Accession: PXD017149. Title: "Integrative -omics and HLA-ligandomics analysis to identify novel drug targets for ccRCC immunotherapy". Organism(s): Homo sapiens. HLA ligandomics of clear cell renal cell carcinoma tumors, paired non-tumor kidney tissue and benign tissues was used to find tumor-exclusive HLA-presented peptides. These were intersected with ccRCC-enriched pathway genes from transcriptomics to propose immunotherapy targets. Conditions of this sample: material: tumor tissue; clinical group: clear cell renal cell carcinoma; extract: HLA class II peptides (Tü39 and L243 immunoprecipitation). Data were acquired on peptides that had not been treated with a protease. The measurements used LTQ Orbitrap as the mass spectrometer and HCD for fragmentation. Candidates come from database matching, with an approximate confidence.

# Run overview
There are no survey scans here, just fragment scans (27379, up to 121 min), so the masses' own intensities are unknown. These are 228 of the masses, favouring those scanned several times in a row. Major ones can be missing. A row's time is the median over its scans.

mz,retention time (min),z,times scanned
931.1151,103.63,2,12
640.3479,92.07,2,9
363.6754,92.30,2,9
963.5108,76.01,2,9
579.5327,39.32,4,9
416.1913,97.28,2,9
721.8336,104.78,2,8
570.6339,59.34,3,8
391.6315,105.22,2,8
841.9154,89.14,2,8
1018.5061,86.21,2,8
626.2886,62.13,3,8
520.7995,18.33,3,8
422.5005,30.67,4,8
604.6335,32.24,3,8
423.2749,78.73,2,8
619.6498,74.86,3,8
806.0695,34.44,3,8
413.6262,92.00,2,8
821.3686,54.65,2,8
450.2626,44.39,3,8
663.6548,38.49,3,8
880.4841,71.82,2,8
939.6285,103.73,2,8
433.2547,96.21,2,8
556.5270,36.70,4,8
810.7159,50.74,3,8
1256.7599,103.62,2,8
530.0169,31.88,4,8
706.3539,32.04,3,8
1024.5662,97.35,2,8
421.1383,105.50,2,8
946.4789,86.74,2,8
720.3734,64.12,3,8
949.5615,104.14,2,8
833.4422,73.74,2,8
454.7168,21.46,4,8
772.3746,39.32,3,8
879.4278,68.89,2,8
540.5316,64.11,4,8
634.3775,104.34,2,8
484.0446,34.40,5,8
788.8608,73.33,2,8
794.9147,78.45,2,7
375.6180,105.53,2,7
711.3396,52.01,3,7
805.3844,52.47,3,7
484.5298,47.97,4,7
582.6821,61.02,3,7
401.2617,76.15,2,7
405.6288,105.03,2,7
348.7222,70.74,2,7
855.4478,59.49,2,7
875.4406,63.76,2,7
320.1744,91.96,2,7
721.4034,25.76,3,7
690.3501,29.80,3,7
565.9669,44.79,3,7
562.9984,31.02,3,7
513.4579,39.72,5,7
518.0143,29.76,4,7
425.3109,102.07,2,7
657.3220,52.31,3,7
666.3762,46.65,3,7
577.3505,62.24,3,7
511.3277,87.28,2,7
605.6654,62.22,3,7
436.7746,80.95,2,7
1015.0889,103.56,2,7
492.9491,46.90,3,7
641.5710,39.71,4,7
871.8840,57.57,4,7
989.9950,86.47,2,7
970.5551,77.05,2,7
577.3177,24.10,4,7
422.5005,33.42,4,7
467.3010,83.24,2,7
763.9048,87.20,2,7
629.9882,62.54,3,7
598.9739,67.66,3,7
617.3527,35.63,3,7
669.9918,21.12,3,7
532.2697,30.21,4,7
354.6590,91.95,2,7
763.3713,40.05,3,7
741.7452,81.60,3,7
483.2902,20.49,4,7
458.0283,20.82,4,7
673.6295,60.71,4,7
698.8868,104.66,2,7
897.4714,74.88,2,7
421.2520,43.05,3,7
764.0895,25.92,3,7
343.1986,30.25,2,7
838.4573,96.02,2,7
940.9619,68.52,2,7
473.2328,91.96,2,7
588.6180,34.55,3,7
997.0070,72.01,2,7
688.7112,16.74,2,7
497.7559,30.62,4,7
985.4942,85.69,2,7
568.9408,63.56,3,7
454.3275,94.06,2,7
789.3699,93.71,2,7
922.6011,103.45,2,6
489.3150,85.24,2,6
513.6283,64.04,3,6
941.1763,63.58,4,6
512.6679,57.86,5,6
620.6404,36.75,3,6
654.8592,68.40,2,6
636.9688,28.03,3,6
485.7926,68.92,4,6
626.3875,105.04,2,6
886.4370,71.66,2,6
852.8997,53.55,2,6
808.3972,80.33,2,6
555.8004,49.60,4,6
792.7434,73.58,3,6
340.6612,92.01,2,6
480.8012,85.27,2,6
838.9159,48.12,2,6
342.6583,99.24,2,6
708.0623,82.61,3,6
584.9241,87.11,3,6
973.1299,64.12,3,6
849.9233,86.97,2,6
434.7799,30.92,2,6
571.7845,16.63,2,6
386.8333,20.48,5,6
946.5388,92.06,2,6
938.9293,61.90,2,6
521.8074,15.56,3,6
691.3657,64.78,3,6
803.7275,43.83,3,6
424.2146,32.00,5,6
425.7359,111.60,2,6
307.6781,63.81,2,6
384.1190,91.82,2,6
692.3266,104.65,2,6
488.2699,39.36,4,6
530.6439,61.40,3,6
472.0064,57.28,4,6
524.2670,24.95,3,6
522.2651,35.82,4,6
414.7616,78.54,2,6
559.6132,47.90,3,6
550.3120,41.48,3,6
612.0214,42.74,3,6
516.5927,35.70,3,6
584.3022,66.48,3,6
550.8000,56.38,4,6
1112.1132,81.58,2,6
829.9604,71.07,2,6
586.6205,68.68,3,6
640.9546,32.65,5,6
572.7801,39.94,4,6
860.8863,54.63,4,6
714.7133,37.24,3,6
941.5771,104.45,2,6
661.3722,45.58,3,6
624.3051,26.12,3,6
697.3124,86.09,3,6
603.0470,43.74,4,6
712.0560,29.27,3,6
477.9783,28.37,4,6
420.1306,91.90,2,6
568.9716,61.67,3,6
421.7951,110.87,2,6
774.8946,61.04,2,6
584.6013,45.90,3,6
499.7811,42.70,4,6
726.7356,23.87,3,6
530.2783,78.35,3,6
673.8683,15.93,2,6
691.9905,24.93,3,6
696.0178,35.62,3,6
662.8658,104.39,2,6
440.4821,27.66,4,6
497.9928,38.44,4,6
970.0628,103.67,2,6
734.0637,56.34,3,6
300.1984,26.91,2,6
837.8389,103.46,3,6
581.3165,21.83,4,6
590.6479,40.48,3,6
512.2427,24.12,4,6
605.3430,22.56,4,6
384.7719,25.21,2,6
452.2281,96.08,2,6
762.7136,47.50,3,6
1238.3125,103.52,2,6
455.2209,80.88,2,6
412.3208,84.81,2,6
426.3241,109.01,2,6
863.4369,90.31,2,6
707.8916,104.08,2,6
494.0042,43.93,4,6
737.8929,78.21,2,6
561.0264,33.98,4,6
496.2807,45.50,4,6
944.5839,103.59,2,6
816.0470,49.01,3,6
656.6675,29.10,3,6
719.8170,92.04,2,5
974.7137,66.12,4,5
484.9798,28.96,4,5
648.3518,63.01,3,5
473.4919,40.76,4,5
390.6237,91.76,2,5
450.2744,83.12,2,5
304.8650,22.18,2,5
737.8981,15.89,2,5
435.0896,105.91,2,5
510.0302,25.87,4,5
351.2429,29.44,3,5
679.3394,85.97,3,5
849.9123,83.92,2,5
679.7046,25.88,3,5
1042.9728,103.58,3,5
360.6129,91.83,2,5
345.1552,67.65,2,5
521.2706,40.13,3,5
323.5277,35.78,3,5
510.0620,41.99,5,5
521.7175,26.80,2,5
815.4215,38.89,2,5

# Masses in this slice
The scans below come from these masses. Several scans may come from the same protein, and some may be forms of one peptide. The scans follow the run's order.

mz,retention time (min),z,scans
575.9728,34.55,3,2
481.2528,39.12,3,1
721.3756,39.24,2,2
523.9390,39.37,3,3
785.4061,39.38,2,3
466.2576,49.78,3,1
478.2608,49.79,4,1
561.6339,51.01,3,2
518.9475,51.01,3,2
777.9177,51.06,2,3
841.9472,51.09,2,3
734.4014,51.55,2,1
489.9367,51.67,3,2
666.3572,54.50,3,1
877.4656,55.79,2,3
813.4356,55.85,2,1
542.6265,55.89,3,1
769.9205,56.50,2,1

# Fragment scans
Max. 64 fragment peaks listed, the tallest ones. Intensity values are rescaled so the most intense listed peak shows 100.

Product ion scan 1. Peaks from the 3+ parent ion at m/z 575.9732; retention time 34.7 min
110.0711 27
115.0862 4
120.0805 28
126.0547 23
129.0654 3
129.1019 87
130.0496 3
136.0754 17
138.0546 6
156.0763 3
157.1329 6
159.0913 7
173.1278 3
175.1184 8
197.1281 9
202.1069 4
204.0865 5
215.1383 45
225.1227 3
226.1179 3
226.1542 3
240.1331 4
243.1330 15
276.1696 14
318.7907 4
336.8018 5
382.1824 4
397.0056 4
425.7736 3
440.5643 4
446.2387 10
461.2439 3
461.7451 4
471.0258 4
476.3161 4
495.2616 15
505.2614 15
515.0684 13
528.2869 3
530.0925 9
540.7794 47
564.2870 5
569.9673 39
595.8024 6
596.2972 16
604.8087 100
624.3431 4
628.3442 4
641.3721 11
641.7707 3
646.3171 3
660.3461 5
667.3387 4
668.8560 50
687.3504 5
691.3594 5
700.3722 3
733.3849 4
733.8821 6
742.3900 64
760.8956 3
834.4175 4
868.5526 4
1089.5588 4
Annotation:
- y1 +R, 175.1184
- y4 +ASQ, 461.2439
- y8^2, 461.7451
- y9^2 +S, 505.2614
- y10^2 +A, 540.7794
- y11^2 +Q, 604.8087
- y12^3 +K, 446.2387
- y13^2 +F, 742.3900
- y13^3, 495.2616
- b2 +EI, 243.1330
- b12^2, 668.8560
- y6-NH3, 687.3504
- y7-NH3, 834.4175
- y11-H2O^2, 595.8024
- y11-NH3^2, 596.2972
- y13-H2O^2, 733.3849
- y13-NH3^2, 733.8821
- b2-H2O, 225.1227
- b5-H2O, 628.3442
- a2, 215.1383
- parent-H2O^3, 569.9673
- internal FK, 276.1696
- Imm-F, 120.0805
Putative peptide: EIFKQASAFSRASQR (confidence 0.99)

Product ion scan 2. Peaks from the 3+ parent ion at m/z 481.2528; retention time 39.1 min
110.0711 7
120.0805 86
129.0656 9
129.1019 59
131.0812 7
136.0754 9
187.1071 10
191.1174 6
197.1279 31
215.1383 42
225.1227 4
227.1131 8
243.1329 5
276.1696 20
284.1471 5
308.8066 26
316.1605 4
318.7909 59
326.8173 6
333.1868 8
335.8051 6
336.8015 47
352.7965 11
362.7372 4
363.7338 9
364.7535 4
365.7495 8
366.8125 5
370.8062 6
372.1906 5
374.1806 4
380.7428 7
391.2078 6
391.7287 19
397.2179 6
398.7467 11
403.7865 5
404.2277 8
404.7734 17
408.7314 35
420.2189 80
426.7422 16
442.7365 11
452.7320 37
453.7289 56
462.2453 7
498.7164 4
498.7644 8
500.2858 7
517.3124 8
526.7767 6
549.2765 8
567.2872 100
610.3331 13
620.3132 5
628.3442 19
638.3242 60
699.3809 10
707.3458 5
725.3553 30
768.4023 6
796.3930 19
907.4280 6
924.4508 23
Annotation:
- y3 +RAS, 333.1868
- y4 +S, 420.2189
- y5 +F, 567.2872
- y5^2, 284.1471
- y6 +A, 638.3242
- y7 +S, 725.3553
- y8 +A, 796.3930
- y9 +Q, 924.4508
- y10^2 +K, 526.7767
- b2 +EI, 243.1329
- y3-NH3, 316.1605
- y5-H2O, 549.2765
- y6-H2O, 620.3132
- y7-H2O, 707.3458
- y9-NH3, 907.4280
- b2-H2O, 225.1227
- b3-H2O, 372.1906
- b4-H2O, 500.2858
- b5-H2O, 628.3442
- b6-H2O, 699.3809
- a2, 215.1383
- internal FK, 276.1696
- internal FSR, 391.2078
- internal FKQ, 404.2277
- internal AFSR, 462.2453
- internal IFKQ, 517.3124
- Imm-F, 120.0805
Putative peptide: EIFKQASAFSRAS (confidence 0.99)

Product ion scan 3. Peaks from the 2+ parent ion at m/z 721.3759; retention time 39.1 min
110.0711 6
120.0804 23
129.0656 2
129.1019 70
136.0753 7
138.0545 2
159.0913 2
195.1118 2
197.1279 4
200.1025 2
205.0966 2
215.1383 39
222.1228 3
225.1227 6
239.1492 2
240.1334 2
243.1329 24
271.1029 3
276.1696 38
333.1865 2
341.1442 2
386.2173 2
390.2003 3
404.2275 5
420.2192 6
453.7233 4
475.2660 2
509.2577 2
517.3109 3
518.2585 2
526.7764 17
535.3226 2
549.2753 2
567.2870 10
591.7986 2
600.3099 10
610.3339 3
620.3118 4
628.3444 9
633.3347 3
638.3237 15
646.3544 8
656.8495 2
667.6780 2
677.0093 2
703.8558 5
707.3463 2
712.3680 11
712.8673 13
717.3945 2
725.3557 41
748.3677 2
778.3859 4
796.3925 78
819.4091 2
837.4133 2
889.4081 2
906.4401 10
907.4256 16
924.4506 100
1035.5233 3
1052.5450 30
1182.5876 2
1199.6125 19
Same neutral mass as scan 2, in a different charge state and at about the same time. The peaks in common include scan 2's y3, y4, y5, y6, y7, y8, y9 and y10^2.
Annotation:
- y3 +RAS, 333.1865
- y4 +S, 420.2192
- y5 +F, 567.2870
- y6 +A, 638.3237
- y7 +S, 725.3557
- y8 +A, 796.3925
- y9 +Q, 924.4506
- y10 +K, 1052.5450
- y10^2, 526.7764
- y11 +F, 1199.6125
- y11^2, 600.3099
- y12^2 +I, 656.8495
- b2 +EI, 243.1329
- b3 +F, 390.2003
- b5 +KQ, 646.3544
- b6 +A, 717.3945
- b11^2, 633.3347
- y5-H2O, 549.2753
- y6-H2O, 620.3118
- y7-H2O, 707.3463
- y8-H2O, 778.3859
- y9-H2O, 906.4401
- y9-NH3, 907.4256
- y9-H2O^2, 453.7233
- y10-NH3, 1035.5233
- y10-NH3^2, 518.2585
- y11-NH3, 1182.5876
- y11-NH3^2, 591.7986
- b2-H2O, 225.1227
- b5-H2O, 628.3444
- a2, 215.1383
- parent-H2O^2, 712.3680
- internal QA, 200.1025
- internal FK, 276.1696
- internal FKQ, 404.2275
- internal FKQA, 475.2660
- internal IFKQ, 517.3109
- Imm-F, 120.0804
- parent-H2O^2+i, 712.8673
Putative peptide: EIFKQASAFSRAS (confidence 0.99)

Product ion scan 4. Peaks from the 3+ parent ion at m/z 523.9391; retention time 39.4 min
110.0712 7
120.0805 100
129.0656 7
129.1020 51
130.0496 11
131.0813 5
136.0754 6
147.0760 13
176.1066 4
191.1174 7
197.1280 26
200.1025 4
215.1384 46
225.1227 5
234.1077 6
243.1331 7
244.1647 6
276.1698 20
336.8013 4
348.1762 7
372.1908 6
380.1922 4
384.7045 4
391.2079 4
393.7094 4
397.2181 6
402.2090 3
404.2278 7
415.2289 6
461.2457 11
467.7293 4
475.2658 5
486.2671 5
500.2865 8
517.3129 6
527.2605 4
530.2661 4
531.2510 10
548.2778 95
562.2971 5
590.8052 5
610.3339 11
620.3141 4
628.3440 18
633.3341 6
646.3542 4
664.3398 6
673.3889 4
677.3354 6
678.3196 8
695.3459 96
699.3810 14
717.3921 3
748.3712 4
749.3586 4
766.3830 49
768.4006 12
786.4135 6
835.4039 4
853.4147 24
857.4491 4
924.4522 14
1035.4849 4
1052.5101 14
Against scan 3, the neutral mass is about 128.06 Da heavier. Shared peaks include that scan's b2, b5, b6 and b11^2. Shifted by that mass: that scan's y3 to 461.2457 (y4 here), y4 to 548.2778 (y5 here), y5 to 695.3459 (y6 here), y6 to 766.3830 (y7 here), y7 to 853.4147 (y8 here).
Annotation:
- y1 +Q, 147.0760
- y2 +S, 234.1077
- y4 +RA, 461.2457
- y5 +S, 548.2778
- y6 +F, 695.3459
- y6^2, 348.1762
- y7 +A, 766.3830
- y8 +S, 853.4147
- y9 +A, 924.4522
- y10 +Q, 1052.5101
- y11^2 +K, 590.8052
- y12^2 +F, 664.3398
- b2 +EI, 243.1331
- b5 +FKQ, 646.3542
- b6 +A, 717.3921
- b11^2, 633.3341
- y1-H2O, 129.0656
- y1-NH3, 130.0496
- y5-H2O, 530.2661
- y5-NH3, 531.2510
- y6-H2O, 677.3354
- y6-NH3, 678.3196
- y7-H2O, 748.3712
- y7-NH3, 749.3586
- y8-H2O, 835.4039
- y10-NH3, 1035.4849
- b2-H2O, 225.1227
- b3-H2O, 372.1908
- b4-H2O, 500.2865
- b5-H2O, 628.3440
- b6-H2O, 699.3810
- b7-H2O, 786.4135
- b7-H2O^2, 393.7094
- b8-H2O, 857.4491
- a2, 215.1384
- internal QA, 200.1025
- internal FK, 276.1698
- internal FSR, 391.2079
- internal SRAS, 402.2090
- internal FKQ, 404.2278
- internal KQAS, 415.2289
- internal FKQA, 475.2658
- internal IFKQ, 517.3129
- Imm-F, 120.0805
Putative peptide: EIFKQASAFSRASQ (confidence 0.99)

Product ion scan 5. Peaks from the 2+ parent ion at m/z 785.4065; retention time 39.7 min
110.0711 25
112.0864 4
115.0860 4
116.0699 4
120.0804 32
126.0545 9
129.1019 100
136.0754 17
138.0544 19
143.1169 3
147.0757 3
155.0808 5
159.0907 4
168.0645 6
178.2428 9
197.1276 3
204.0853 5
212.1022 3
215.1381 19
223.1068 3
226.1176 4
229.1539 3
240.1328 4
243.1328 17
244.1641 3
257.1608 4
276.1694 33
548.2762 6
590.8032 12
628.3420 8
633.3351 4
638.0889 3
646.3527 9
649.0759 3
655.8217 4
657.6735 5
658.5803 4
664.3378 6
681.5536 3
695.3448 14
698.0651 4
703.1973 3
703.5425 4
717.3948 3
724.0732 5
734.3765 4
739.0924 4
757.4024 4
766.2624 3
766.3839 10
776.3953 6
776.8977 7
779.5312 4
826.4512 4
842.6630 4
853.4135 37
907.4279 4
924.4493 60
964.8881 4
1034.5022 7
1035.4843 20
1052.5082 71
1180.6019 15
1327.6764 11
The same neutral mass as scan 4, at another charge and at about the same time. Recurring here: scan 4's y5, y6, y7, y8, y9, y10, y11^2 and y12^2.
Annotation:
- y1 +Q, 147.0757
- y5, 548.2762
- y6 +F, 695.3448
- y7 +A, 766.3839
- y8 +S, 853.4135
- y9 +A, 924.4493
- y10 +Q, 1052.5082
- y11 +K, 1180.6019
- y11^2, 590.8032
- y12 +F, 1327.6764
- y12^2, 664.3378
- b2 +EI, 243.1328
- b5 +FKQ, 646.3527
- b6 +A, 717.3948
- b11^2, 633.3351
- y9-NH3, 907.4279
- y10-H2O, 1034.5022
- y10-NH3, 1035.4843
- y12-NH3^2, 655.8217
- b5-H2O, 628.3420
- a2, 215.1381
- parent-H2O^2, 776.3953
- internal KQ, 257.1608
- internal FK, 276.1694
- Imm-R-NH3, 112.0864
- Imm-F, 120.0804
- parent-H2O^2+i, 776.8977
Putative peptide: EIFKQASAFSRASQ (confidence 0.99)

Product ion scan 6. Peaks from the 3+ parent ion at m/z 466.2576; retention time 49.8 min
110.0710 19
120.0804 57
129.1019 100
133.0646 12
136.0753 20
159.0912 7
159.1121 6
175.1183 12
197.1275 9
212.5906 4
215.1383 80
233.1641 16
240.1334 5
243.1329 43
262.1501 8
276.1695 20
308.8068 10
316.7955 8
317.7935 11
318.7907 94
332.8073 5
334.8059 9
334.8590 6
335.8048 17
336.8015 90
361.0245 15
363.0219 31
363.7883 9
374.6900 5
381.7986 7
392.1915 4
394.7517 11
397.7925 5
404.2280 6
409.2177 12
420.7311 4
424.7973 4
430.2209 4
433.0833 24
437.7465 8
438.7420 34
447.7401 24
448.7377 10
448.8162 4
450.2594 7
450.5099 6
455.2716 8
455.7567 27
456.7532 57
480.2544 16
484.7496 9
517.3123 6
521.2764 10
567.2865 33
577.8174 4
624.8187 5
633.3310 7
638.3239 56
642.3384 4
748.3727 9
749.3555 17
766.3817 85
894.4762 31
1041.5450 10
Annotation:
- y1 +R, 175.1183
- y2 +S, 262.1501
- y3 +F, 409.2177
- y4 +A, 480.2544
- y5 +S, 567.2865
- y6 +A, 638.3239
- y7 +Q, 766.3817
- y8 +K, 894.4762
- y8^2, 447.7401
- y9 +F, 1041.5450
- y9^2, 521.2764
- y10^2 +I, 577.8174
- y11^2 +E, 642.3384
- b2 +LE, 243.1329
- y3-NH3, 392.1915
- y7-H2O, 748.3727
- y7-NH3, 749.3555
- y7-H2O^2, 374.6900
- y11-H2O^2, 633.3310
- a2, 215.1383
- internal FK, 276.1695
- internal FKQ, 404.2280
- internal IFKQ, 517.3123
- Imm-F, 120.0804
Putative peptide: LEIFKQASAFSR (confidence 0.99)

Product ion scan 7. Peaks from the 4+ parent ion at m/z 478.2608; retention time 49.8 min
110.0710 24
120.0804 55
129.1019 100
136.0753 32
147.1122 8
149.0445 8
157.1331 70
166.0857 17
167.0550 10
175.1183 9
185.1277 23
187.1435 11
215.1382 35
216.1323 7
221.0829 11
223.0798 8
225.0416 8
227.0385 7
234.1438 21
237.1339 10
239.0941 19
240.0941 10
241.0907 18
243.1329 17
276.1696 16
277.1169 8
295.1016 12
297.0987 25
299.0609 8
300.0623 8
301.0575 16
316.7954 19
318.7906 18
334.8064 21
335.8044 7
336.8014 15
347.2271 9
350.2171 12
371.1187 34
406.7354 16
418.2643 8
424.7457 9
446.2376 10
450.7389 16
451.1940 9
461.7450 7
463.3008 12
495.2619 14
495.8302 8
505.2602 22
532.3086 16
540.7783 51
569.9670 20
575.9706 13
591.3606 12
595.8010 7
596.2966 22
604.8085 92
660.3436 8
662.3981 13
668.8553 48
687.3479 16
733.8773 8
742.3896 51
Relative to scan 1, the neutral mass is about 184.12 Da heavier. The peaks in common include that scan's y1, y8^2, y9^2, y10^2, y11^2, y12^3, y13^2 and y13^3.
Annotation:
- y1 +R, 175.1183
- y8^2, 461.7450
- y9^2 +S, 505.2602
- y10^2 +A, 540.7783
- y11^2 +Q, 604.8085
- y12^2 +K, 668.8553
- y12^3, 446.2376
- y13^2 +F, 742.3896
- y13^3, 495.2619
- y15^3 +EI, 575.9706
- b2 +AL, 185.1277
- y6-NH3, 687.3479
- y11-H2O^2, 595.8010
- y11-NH3^2, 596.2966
- y12-NH3^2, 660.3436
- y13-NH3^2, 733.8773
- b7-H2O^2, 406.7354
- a2, 157.1331
- internal LE-CO, 215.1382
- internal LE, 243.1329
- internal FK, 276.1696
- Imm-F, 120.0804
Putative peptide: ALEIFKQASAFSRASQR (confidence 0.99)

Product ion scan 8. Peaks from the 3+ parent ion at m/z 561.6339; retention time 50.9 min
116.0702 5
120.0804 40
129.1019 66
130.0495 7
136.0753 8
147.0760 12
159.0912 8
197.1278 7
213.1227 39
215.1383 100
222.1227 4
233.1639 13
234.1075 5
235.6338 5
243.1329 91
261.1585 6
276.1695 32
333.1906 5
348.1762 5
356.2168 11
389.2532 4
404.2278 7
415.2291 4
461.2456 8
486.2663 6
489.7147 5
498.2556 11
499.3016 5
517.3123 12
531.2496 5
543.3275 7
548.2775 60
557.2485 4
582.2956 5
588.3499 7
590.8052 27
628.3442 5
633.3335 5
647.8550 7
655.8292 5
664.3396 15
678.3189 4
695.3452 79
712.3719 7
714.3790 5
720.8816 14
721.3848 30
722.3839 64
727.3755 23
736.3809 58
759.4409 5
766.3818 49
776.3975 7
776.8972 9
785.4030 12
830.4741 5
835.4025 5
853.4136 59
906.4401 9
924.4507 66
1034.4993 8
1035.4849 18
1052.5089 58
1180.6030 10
Relative to scan 5, the neutral mass is about 113.08 Da heavier. The peaks in common include scan 5's y6, y7, y8, y9, y10, y11, y11^2 and y12^2. Shifted by that mass: that scan's b2 to 356.2168 (b3 here), b5 to 759.4409 (b6 here), b6 to 830.4741 (b7 here).
Annotation:
- y1 +Q, 147.0760
- y2 +S, 234.1075
- y4 +RA, 461.2456
- y5 +S, 548.2775
- y6 +F, 695.3452
- y6^2, 348.1762
- y7 +A, 766.3818
- y8 +S, 853.4136
- y9 +A, 924.4507
- y10 +Q, 1052.5089
- y11 +K, 1180.6030
- y11^2, 590.8052
- y12^2 +F, 664.3396
- y13^2 +I, 720.8816
- y14^2 +E, 785.4030
- b2 +LE, 243.1329
- b3 +I, 356.2168
- b6 +FKQ, 759.4409
- b7 +A, 830.4741
- y1-NH3, 130.0495
- y4-H2O^2, 222.1227
- y5-NH3, 531.2496
- y6-NH3, 678.3189
- y8-H2O, 835.4025
- y9-H2O, 906.4401
- y10-H2O, 1034.4993
- y10-NH3, 1035.4849
- y11-NH3^2, 582.2956
- y12-NH3^2, 655.8292
- y13-NH3^2, 712.3719
- y14-H2O^2, 776.3975
- b9-NH3^2, 486.2663
- a2, 215.1383
- internal IF-CO, 233.1639
- internal IF, 261.1585
- internal FK, 276.1695
- internal IFK, 389.2532
- internal FKQ, 404.2278
- internal KQAS, 415.2291
- internal IFKQ, 517.3123
- Imm-F, 120.0804
- y14-H2O^2+i, 776.8972
Putative peptide: LEIFKQASAFSRASQ (confidence 0.99)

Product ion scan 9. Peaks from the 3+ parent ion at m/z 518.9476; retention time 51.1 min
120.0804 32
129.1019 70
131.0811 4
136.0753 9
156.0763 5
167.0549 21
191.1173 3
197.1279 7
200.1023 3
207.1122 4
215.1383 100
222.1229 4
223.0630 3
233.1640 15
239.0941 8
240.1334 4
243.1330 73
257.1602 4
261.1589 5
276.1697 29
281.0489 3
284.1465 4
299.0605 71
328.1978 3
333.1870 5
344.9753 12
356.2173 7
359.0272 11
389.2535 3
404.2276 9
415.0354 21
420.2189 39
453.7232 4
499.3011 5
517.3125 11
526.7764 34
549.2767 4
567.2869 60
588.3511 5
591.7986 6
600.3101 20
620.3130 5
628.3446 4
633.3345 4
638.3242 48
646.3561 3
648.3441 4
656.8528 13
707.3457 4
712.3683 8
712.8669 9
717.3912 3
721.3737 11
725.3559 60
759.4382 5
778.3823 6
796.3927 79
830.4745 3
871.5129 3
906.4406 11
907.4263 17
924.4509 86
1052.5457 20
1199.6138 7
Against scan 3, this peptide measures about 113.08 Da heavier. The peaks in common include scan 3's y7, y8, y9, y10, y10^2, y11, y11^2 and y12^2. Shifted by that mass: that scan's b2 to 356.2173 (b3 here), b5 to 759.4382 (b6 here), b6 to 830.4745 (b7 here).
Annotation:
- y3 +RAS, 333.1870
- y4 +S, 420.2189
- y5 +F, 567.2869
- y5^2, 284.1465
- y6 +A, 638.3242
- y7 +S, 725.3559
- y8 +A, 796.3927
- y9 +Q, 924.4509
- y10 +K, 1052.5457
- y10^2, 526.7764
- y11 +F, 1199.6138
- y11^2, 600.3101
- y12^2 +I, 656.8528
- y13^2 +E, 721.3737
- b2 +LE, 243.1330
- b3 +I, 356.2173
- b6 +FKQ, 759.4382
- b7 +A, 830.4745
- y5-H2O, 549.2767
- y6-H2O, 620.3130
- y7-H2O, 707.3457
- y8-H2O, 778.3823
- y9-H2O, 906.4406
- y9-NH3, 907.4263
- y9-H2O^2, 453.7232
- y11-NH3^2, 591.7986
- y12-NH3^2, 648.3441
- y13-H2O^2, 712.3683
- y13-NH3^2, 712.8669
- a2, 215.1383
- internal QA, 200.1023
- internal IF-CO, 233.1640
- internal KQ, 257.1602
- internal IF, 261.1589
- internal FK, 276.1697
- internal KQA, 328.1978
- internal IFK, 389.2535
- internal FKQ, 404.2276
- internal IFKQ, 517.3125
- Imm-F, 120.0804
Putative peptide: LEIFKQASAFSRAS (confidence 0.99)

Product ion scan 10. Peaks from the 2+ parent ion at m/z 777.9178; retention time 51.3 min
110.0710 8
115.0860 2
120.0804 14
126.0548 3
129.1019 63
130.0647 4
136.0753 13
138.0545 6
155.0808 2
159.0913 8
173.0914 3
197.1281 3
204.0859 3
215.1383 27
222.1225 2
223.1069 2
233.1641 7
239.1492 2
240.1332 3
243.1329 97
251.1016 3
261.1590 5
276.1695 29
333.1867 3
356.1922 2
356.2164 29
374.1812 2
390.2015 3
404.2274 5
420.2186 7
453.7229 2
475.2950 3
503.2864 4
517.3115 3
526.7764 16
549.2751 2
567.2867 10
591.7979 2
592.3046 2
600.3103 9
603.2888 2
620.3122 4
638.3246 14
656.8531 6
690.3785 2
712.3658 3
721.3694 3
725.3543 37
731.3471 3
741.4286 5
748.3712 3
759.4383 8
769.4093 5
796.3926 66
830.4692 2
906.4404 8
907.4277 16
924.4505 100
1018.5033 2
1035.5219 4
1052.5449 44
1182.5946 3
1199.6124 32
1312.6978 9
The same neutral mass as scan 9, at another charge and at about the same time. The peaks in common include scan 9's y8, y9, y10, y10^2, y11, y11^2, y12^2 and y13^2.
Annotation:
- y3 +RAS, 333.1867
- y4 +S, 420.2186
- y5 +F, 567.2867
- y6 +A, 638.3246
- y7 +S, 725.3543
- y8 +A, 796.3926
- y9 +Q, 924.4505
- y10 +K, 1052.5449
- y10^2, 526.7764
- y11 +F, 1199.6124
- y11^2, 600.3103
- y12 +I, 1312.6978
- y12^2, 656.8531
- y13^2 +E, 721.3694
- b2 +LE, 243.1329
- b3 +I, 356.2164
- b4 +F, 503.2864
- b6 +KQ, 759.4383
- b7 +A, 830.4692
- y5-H2O, 549.2751
- y6-H2O, 620.3122
- y9-H2O, 906.4404
- y9-NH3, 907.4277
- y9-H2O^2, 453.7229
- y10-NH3, 1035.5219
- y11-NH3, 1182.5946
- y11-NH3^2, 591.7979
- y13-H2O^2, 712.3658
- b6-H2O, 741.4286
- a2, 215.1383
- internal IF-CO, 233.1641
- internal IF, 261.1590
- internal FK, 276.1695
- internal EIF, 390.2015
- internal FKQ, 404.2274
- internal IFKQ, 517.3115
- Imm-F, 120.0804
- y11-NH3^2+i, 592.3046
Putative peptide: LEIFKQASAFSRAS (confidence 0.99)

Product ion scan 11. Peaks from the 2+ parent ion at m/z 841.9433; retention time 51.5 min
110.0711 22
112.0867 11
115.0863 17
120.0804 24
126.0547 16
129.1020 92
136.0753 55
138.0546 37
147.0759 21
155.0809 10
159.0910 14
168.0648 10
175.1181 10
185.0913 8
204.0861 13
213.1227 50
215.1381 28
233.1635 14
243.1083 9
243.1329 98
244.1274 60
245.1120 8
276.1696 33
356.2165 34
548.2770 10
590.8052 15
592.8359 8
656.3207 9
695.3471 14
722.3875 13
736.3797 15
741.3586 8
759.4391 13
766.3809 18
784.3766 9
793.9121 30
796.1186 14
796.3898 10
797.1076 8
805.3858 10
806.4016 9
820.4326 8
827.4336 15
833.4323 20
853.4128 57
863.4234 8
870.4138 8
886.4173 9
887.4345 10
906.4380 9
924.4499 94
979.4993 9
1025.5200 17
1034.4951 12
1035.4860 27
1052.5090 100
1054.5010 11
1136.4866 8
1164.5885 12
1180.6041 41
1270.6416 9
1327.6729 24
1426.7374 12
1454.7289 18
The same neutral mass as scan 8, in a different charge state. Shared peaks include that scan's y5, y6, y7, y8, y9, y10, y11 and y11^2.
Annotation:
- y1 +Q, 147.0759
- y5, 548.2770
- y6 +F, 695.3471
- y7 +A, 766.3809
- y8 +S, 853.4128
- y9 +A, 924.4499
- y10 +Q, 1052.5090
- y11 +K, 1180.6041
- y11^2, 590.8052
- y12 +F, 1327.6729
- b2 +LE, 243.1329
- b3 +I, 356.2165
- b6 +FKQ, 759.4391
- y9-H2O, 906.4380
- y10-H2O, 1034.4951
- y10-NH3, 1035.4860
- a2, 215.1381
- parent-NH3^2, 833.4323
- internal FK, 276.1696
- Imm-R-NH3, 112.0867
- Imm-F, 120.0804
Putative peptide: LEIFKQASAFSRASQ (confidence 0.99)
Apparently also in the isolation window: GGQFLRAVAQRCPSPP (2+), giving y2 213.1227, b3 243.1083, y6 656.3207, y7 784.3766, y10 1025.5200

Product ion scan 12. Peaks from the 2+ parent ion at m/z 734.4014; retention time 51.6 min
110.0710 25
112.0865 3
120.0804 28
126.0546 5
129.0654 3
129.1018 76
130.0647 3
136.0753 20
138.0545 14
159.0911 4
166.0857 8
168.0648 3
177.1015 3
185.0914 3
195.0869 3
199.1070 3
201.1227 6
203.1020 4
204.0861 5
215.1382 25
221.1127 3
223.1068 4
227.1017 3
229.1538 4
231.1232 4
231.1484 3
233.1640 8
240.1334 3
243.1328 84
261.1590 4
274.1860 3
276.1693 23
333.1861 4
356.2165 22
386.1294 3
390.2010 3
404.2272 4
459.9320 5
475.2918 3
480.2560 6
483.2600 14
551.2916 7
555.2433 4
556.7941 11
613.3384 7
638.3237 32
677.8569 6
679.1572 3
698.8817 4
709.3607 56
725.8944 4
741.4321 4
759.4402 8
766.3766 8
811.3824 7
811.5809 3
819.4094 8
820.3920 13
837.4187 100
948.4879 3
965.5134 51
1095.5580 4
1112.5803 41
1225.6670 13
Relative to scan 6, this peptide measures about 71.04 Da heavier. The peaks in common include that scan's b2. Moved by the same mass: scan 6's y2 to 333.1861 (y3 here), y3 to 480.2560 (y4 here), y4 to 551.2916 (y5 here), y5 to 638.3237 (y6 here), y6 to 709.3607 (y7 here).
Annotation:
- y3 +SRA, 333.1861
- y4 +F, 480.2560
- y5 +A, 551.2916
- y6 +S, 638.3237
- y7 +A, 709.3607
- y8 +Q, 837.4187
- y9 +K, 965.5134
- y9^2, 483.2600
- y10 +F, 1112.5803
- y10^2, 556.7941
- y11 +I, 1225.6670
- y11^2, 613.3384
- y12^2 +E, 677.8569
- b2 +LE, 243.1328
- b3 +I, 356.2165
- b6 +FKQ, 759.4402
- y8-H2O, 819.4094
- y8-NH3, 820.3920
- y9-NH3, 948.4879
- y10-NH3, 1095.5580
- b6-H2O, 741.4321
- a2, 215.1382
- internal IF-CO, 233.1640
- internal IF, 261.1590
- internal FK, 276.1693
- internal EIF, 390.2010
- internal FKQ, 404.2272
- Imm-R-NH3, 112.0865
- Imm-F, 120.0804
Putative peptide: LEIFKQASAFSRA (confidence 0.99)

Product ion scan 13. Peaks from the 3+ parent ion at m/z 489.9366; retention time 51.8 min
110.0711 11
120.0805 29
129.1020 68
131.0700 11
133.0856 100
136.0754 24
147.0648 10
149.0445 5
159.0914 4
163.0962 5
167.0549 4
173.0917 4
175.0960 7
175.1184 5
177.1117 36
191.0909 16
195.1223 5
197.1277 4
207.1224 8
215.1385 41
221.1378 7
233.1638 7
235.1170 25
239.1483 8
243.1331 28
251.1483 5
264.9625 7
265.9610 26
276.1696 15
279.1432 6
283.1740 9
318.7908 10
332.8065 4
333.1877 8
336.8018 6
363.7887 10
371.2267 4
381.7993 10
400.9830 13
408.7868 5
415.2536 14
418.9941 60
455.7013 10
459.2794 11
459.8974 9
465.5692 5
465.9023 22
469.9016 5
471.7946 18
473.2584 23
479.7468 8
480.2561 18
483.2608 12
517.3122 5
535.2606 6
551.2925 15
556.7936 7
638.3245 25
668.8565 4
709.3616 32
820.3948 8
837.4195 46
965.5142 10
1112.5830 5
The same neutral mass as scan 12, in a different charge state and at about the same time. Shared peaks include scan 12's y5, y6, y7, y8, y9, y9^2, y10 and y10^2.
Annotation:
- y3 +SRA, 333.1877
- y4 +F, 480.2561
- y5 +A, 551.2925
- y6 +S, 638.3245
- y7 +A, 709.3616
- y8 +Q, 837.4195
- y9 +K, 965.5142
- y9^2, 483.2608
- y10 +F, 1112.5830
- y10^2, 556.7936
- b2 +LE, 243.1331
- y8-NH3, 820.3948
- y12-H2O^2, 668.8565
- a2, 215.1385
- internal IFKQ, 517.3122
- Imm-F, 120.0805
Putative peptide: LEIFKQASAFSRA (confidence 0.99)

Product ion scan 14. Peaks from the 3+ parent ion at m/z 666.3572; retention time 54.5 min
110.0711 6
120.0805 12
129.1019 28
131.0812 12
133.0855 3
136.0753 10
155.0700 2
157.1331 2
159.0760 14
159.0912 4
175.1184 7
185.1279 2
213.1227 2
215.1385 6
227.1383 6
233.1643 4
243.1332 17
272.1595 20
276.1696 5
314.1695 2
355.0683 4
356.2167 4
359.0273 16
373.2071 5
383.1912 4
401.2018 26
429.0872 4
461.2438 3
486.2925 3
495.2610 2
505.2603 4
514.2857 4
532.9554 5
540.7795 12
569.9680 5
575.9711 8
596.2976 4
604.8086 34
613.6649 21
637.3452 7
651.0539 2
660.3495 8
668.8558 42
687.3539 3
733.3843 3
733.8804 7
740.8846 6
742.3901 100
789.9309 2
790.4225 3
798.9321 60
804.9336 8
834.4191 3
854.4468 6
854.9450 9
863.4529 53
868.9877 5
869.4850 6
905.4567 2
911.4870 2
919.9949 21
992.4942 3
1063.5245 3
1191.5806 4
Relative to scan 7, the neutral mass is about 87.04 Da heavier. Recurring here: that scan's y1, y9^2, y10^2, y11^2, y12^2, y13^2 and y15^3. Shifted by that mass: that scan's b2 to 272.1595 (b3 here).
Annotation:
- y1 +R, 175.1184
- y4 +ASQ, 461.2438
- y9^2, 505.2603
- y10^2 +A, 540.7795
- y11^2 +Q, 604.8086
- y12^2 +K, 668.8558
- y13^2 +F, 742.3901
- y14^2 +I, 798.9321
- y15^2 +E, 863.4529
- y15^3, 575.9711
- y16^2 +L, 919.9949
- y16^3, 613.6649
- y17^3 +A, 637.3452
- b2 +SA, 159.0760
- b3 +L, 272.1595
- b4 +E, 401.2018
- b5 +I, 514.2857
- y6-NH3, 687.3539
- y7-NH3, 834.4191
- y8-NH3, 905.4567
- y9-NH3, 992.4942
- y10-NH3, 1063.5245
- y11-NH3, 1191.5806
- y11-NH3^2, 596.2976
- y13-H2O^2, 733.3843
- y13-NH3^2, 733.8804
- y14-H2O^2, 789.9309
- y14-NH3^2, 790.4225
- y15-H2O^2, 854.4468
- y15-NH3^2, 854.9450
- y16-NH3^2, 911.4870
- b4-H2O, 383.1912
- a2, 131.0812
- a4, 373.2071
- a5, 486.2925
- parent-H2O^3, 660.3495
- internal AL-CO, 157.1331
- internal AL, 185.1279
- internal LE-CO, 215.1385
- internal LE, 243.1332
- internal FK, 276.1696
- internal ALE, 314.1695
- internal LEI, 356.2167
- Imm-F, 120.0805
Putative peptide: SALEIFKQASAFSRASQR (confidence 0.99)

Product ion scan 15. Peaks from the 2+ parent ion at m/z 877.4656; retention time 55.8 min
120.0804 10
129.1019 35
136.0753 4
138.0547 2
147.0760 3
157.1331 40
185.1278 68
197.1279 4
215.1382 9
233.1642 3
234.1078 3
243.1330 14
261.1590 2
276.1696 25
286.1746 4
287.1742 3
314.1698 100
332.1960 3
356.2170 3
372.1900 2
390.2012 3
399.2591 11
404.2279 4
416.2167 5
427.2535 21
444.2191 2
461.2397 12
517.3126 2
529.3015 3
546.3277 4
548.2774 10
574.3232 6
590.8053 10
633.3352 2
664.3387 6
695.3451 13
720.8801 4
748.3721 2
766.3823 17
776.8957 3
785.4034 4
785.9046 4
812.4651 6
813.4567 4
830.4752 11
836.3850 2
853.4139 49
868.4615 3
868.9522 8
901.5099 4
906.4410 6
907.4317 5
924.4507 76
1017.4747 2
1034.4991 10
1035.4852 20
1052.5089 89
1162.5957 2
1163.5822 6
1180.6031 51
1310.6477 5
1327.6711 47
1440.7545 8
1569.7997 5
Relative to scan 8, the neutral mass is about 71.04 Da heavier. Recurring here: scan 8's y8, y9, y10, y11, y11^2, y12^2, y13^2 and y14^2. Moved by the same mass: that scan's b2 to 314.1698 (b3 here), b3 to 427.2535 (b4 here), b6 to 830.4752 (b7 here), b7 to 901.5099 (b8 here).
Annotation:
- y1 +Q, 147.0760
- y2 +S, 234.1078
- y5 +SRA, 548.2774
- y6 +F, 695.3451
- y7 +A, 766.3823
- y8 +S, 853.4139
- y9 +A, 924.4507
- y10 +Q, 1052.5089
- y11 +K, 1180.6031
- y11^2, 590.8053
- y12 +F, 1327.6711
- y12^2, 664.3387
- y13 +I, 1440.7545
- y13^2, 720.8801
- y14 +E, 1569.7997
- y14^2, 785.4034
- b2 +AL, 185.1278
- b3 +E, 314.1698
- b4 +I, 427.2535
- b5 +F, 574.3232
- b7 +KQ, 830.4752
- b8 +A, 901.5099
- y4-NH3, 444.2191
- y7-H2O, 748.3721
- y8-NH3, 836.3850
- y9-H2O, 906.4410
- y9-NH3, 907.4317
- y10-H2O, 1034.4991
- y10-NH3, 1035.4852
- y11-H2O, 1162.5957
- y11-NH3, 1163.5822
- y12-NH3, 1310.6477
- y14-NH3^2, 776.8957
- b7-H2O, 812.4651
- a2, 157.1331
- a3, 286.1746
- a4, 399.2591
- a5, 546.3277
- parent-H2O^2, 868.4615
- parent-NH3^2, 868.9522
- internal LE-CO, 215.1382
- internal IF-CO, 233.1642
- internal LE, 243.1330
- internal IF, 261.1590
- internal FK, 276.1696
- internal LEI, 356.2170
- internal EIF-H2O, 372.1900
- internal EIF, 390.2012
- internal FKQ, 404.2279
- internal IFKQ, 517.3126
- Imm-F, 120.0804
- y14^2+i, 785.9046
Putative peptide: ALEIFKQASAFSRASQ (confidence 0.99)

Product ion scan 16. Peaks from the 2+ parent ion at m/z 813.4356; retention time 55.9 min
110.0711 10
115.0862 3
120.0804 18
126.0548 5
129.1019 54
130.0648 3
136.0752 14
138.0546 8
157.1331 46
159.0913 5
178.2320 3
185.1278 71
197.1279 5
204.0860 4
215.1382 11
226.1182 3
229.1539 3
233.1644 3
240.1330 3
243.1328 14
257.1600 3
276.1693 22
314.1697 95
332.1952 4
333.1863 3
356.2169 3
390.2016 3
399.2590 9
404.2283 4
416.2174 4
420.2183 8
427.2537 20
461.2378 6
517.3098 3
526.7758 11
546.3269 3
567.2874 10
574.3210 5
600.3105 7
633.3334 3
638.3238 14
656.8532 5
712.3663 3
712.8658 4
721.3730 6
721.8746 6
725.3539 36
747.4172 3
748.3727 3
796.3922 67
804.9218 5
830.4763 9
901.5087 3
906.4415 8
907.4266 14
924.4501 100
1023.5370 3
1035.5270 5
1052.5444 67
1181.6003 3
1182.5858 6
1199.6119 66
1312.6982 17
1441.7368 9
Against scan 10, this peptide measures about 71.04 Da heavier. Shared peaks include scan 10's y9, y10, y10^2, y11, y11^2, y12, y12^2 and y13^2. Moved by the same mass: that scan's b2 to 314.1697 (b3 here), b3 to 427.2537 (b4 here), b4 to 574.3210 (b5 here), b6 to 830.4763 (b7 here), b7 to 901.5087 (b8 here).
Annotation:
- y3 +RAS, 333.1863
- y4 +S, 420.2183
- y5 +F, 567.2874
- y6 +A, 638.3238
- y7 +S, 725.3539
- y8 +A, 796.3922
- y9 +Q, 924.4501
- y10 +K, 1052.5444
- y10^2, 526.7758
- y11 +F, 1199.6119
- y11^2, 600.3105
- y12 +I, 1312.6982
- y12^2, 656.8532
- y13 +E, 1441.7368
- y13^2, 721.3730
- b2 +AL, 185.1278
- b3 +E, 314.1697
- b4 +I, 427.2537
- b5 +F, 574.3210
- b7 +KQ, 830.4763
- b8 +A, 901.5087
- y9-H2O, 906.4415
- y9-NH3, 907.4266
- y10-NH3, 1035.5270
- y11-H2O, 1181.6003
- y11-NH3, 1182.5858
- y13-H2O^2, 712.3663
- y13-NH3^2, 712.8658
- a2, 157.1331
- a4, 399.2590
- a5, 546.3269
- parent-NH3^2, 804.9218
- internal LE-CO, 215.1382
- internal LE, 243.1328
- internal KQ, 257.1600
- internal FK, 276.1693
- internal LEI, 356.2169
- internal EIF, 390.2016
- internal FKQ, 404.2283
- internal IFKQ, 517.3098
- Imm-F, 120.0804
- y13^2+i, 721.8746
Putative peptide: ALEIFKQASAFSRAS (confidence 0.99)

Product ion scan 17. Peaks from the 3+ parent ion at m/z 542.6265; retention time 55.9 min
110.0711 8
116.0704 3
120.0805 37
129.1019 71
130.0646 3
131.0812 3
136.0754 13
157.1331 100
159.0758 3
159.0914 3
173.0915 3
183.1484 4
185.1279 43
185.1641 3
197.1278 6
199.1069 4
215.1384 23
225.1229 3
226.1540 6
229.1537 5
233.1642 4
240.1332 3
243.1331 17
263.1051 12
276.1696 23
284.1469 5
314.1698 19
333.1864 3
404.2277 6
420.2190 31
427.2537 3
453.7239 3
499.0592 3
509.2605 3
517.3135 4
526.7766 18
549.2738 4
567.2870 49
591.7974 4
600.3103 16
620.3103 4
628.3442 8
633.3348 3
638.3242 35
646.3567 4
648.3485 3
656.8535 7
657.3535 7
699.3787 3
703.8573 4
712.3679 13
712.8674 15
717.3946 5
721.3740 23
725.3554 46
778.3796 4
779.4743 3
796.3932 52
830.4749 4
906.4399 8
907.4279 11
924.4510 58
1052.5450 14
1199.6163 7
The same neutral mass as scan 16, at another charge and at about the same time. The peaks in common include scan 16's y8, y9, y10, y10^2, y11, y11^2, y12^2 and y13^2.
Annotation:
- y3 +RAS, 333.1864
- y4 +S, 420.2190
- y5 +F, 567.2870
- y5^2, 284.1469
- y6 +A, 638.3242
- y7 +S, 725.3554
- y8 +A, 796.3932
- y9 +Q, 924.4510
- y10 +K, 1052.5450
- y10^2, 526.7766
- y11 +F, 1199.6163
- y11^2, 600.3103
- y12^2 +I, 656.8535
- y13^2 +E, 721.3740
- b2 +AL, 185.1279
- b3 +E, 314.1698
- b4 +I, 427.2537
- b7 +FKQ, 830.4749
- y2-H2O, 159.0758
- y5-H2O, 549.2738
- y6-H2O, 620.3103
- y8-H2O, 778.3796
- y9-H2O, 906.4399
- y9-NH3, 907.4279
- y9-H2O^2, 453.7239
- y11-NH3^2, 591.7974
- y13-H2O^2, 712.3679
- a2, 157.1331
- internal LE-CO, 215.1384
- internal LE-H2O, 225.1229
- internal LE, 243.1331
- internal FK, 276.1696
- internal FKQ, 404.2277
- internal IFKQ, 517.3135
- Imm-F, 120.0805
- y12^2+i, 657.3535
- y13-H2O^2+i, 712.8674
Putative peptide: ALEIFKQASAFSRAS (confidence 0.99)

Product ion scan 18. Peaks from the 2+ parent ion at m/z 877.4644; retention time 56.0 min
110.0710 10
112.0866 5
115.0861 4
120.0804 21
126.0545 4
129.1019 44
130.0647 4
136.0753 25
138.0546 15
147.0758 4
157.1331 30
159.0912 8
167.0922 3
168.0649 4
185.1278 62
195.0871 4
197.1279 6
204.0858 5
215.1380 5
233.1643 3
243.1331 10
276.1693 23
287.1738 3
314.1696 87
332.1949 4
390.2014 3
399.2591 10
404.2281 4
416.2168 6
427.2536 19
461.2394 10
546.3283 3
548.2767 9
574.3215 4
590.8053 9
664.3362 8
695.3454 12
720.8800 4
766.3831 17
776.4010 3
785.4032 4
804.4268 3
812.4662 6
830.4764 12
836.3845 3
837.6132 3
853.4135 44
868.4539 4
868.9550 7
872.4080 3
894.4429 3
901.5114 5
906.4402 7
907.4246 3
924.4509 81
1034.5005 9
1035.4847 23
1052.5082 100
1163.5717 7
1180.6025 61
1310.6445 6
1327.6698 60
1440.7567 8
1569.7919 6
The same precursor as scan 15 and at about the same time. Shared peaks include scan 15's y11, y11^2, y12, y12^2, y13, y13^2, y14 and y14^2.
Annotation:
- y1 +Q, 147.0758
- y5, 548.2767
- y6 +F, 695.3454
- y7 +A, 766.3831
- y8 +S, 853.4135
- y9 +A, 924.4509
- y10 +Q, 1052.5082
- y11 +K, 1180.6025
- y11^2, 590.8053
- y12 +F, 1327.6698
- y12^2, 664.3362
- y13 +I, 1440.7567
- y13^2, 720.8800
- y14 +E, 1569.7919
- y14^2, 785.4032
- b2 +AL, 185.1278
- b3 +E, 314.1696
- b4 +I, 427.2536
- b5 +F, 574.3215
- b7 +KQ, 830.4764
- b8 +A, 901.5114
- b15^2, 804.4268
- y8-NH3, 836.3845
- y9-H2O, 906.4402
- y9-NH3, 907.4246
- y10-H2O, 1034.5005
- y10-NH3, 1035.4847
- y11-NH3, 1163.5717
- y12-NH3, 1310.6445
- y14-H2O^2, 776.4010
- b7-H2O, 812.4662
- a2, 157.1331
- a4, 399.2591
- a5, 546.3283
- parent-H2O^2, 868.4539
- parent-NH3^2, 868.9550
- internal LE-CO, 215.1380
- internal LE, 243.1331
- internal FK, 276.1693
- internal EIF, 390.2014
- internal FKQ, 404.2281
- Imm-R-NH3, 112.0866
- Imm-F, 120.0804
Putative peptide: ALEIFKQASAFSRASQ (confidence 0.99)

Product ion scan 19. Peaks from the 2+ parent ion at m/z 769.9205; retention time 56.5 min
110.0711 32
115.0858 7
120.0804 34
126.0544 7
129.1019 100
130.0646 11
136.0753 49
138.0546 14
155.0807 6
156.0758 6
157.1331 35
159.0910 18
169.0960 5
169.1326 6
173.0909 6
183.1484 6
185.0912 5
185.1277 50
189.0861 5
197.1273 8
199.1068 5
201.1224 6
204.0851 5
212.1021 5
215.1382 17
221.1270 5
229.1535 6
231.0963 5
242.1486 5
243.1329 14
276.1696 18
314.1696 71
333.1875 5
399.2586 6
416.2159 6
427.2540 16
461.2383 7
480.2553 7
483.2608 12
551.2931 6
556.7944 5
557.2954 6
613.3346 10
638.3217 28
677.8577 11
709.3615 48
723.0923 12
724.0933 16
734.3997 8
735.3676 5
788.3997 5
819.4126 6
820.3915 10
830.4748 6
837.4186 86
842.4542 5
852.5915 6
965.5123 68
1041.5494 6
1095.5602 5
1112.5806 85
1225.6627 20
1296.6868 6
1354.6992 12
Relative to scan 12, the neutral mass is about 71.04 Da heavier. Recurring here: that scan's y8, y9, y9^2, y10, y10^2, y11, y11^2 and y12^2. Moved by the same mass: that scan's b2 to 314.1696 (b3 here), b3 to 427.2540 (b4 here), b6 to 830.4748 (b7 here).
Annotation:
- y3 +SRA, 333.1875
- y4 +F, 480.2553
- y5 +A, 551.2931
- y6 +S, 638.3217
- y7 +A, 709.3615
- y8 +Q, 837.4186
- y9 +K, 965.5123
- y9^2, 483.2608
- y10 +F, 1112.5806
- y10^2, 556.7944
- y11 +I, 1225.6627
- y11^2, 613.3346
- y12 +E, 1354.6992
- y12^2, 677.8577
- y13^2 +L, 734.3997
- b2 +AL, 185.1277
- b3 +E, 314.1696
- b4 +I, 427.2540
- b7 +FKQ, 830.4748
- y8-H2O, 819.4126
- y8-NH3, 820.3915
- y10-NH3, 1095.5602
- a2, 157.1331
- a4, 399.2586
- internal LE-CO, 215.1382
- internal LE, 243.1329
- internal FK, 276.1696
- Imm-F, 120.0804
- y10^2+i, 557.2954
Putative peptide: ALEIFKQASAFSRA (confidence 0.99)

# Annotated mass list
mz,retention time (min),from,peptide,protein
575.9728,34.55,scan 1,EIFKQASAFSRASQR,TGFBI
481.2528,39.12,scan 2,EIFKQASAFSRAS,TGFBI
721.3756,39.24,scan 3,EIFKQASAFSRAS,TGFBI
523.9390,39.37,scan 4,EIFKQASAFSRASQ,TGFBI
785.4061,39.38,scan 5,EIFKQASAFSRASQ,TGFBI
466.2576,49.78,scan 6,LEIFKQASAFSR,TGFBI
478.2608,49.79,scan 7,ALEIFKQASAFSRASQR,TGFBI
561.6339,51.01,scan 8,LEIFKQASAFSRASQ,TGFBI
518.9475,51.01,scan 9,LEIFKQASAFSRAS,TGFBI
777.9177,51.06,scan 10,LEIFKQASAFSRAS,TGFBI
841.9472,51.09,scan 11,LEIFKQASAFSRASQ,TGFBI
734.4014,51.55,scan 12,LEIFKQASAFSRA,TGFBI
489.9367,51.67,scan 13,LEIFKQASAFSRA,TGFBI
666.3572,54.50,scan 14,SALEIFKQASAFSRASQR,TGFBI
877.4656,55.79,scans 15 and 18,ALEIFKQASAFSRASQ,TGFBI
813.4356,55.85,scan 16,ALEIFKQASAFSRAS,TGFBI
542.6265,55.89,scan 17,ALEIFKQASAFSRAS,TGFBI
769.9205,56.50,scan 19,ALEIFKQASAFSRA,TGFBI

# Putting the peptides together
- Scans 1, 2, 3, 4, 5, 6, 7, 8, 9, 10, 11, 12, 13, 14, 15, 16, 17, 18 and 19: 12 peptides of Transforming growth factor-beta-induced protein ig-h3 (TGFBI, Q15582). These scans cover residues 649-666 of its 683 residues.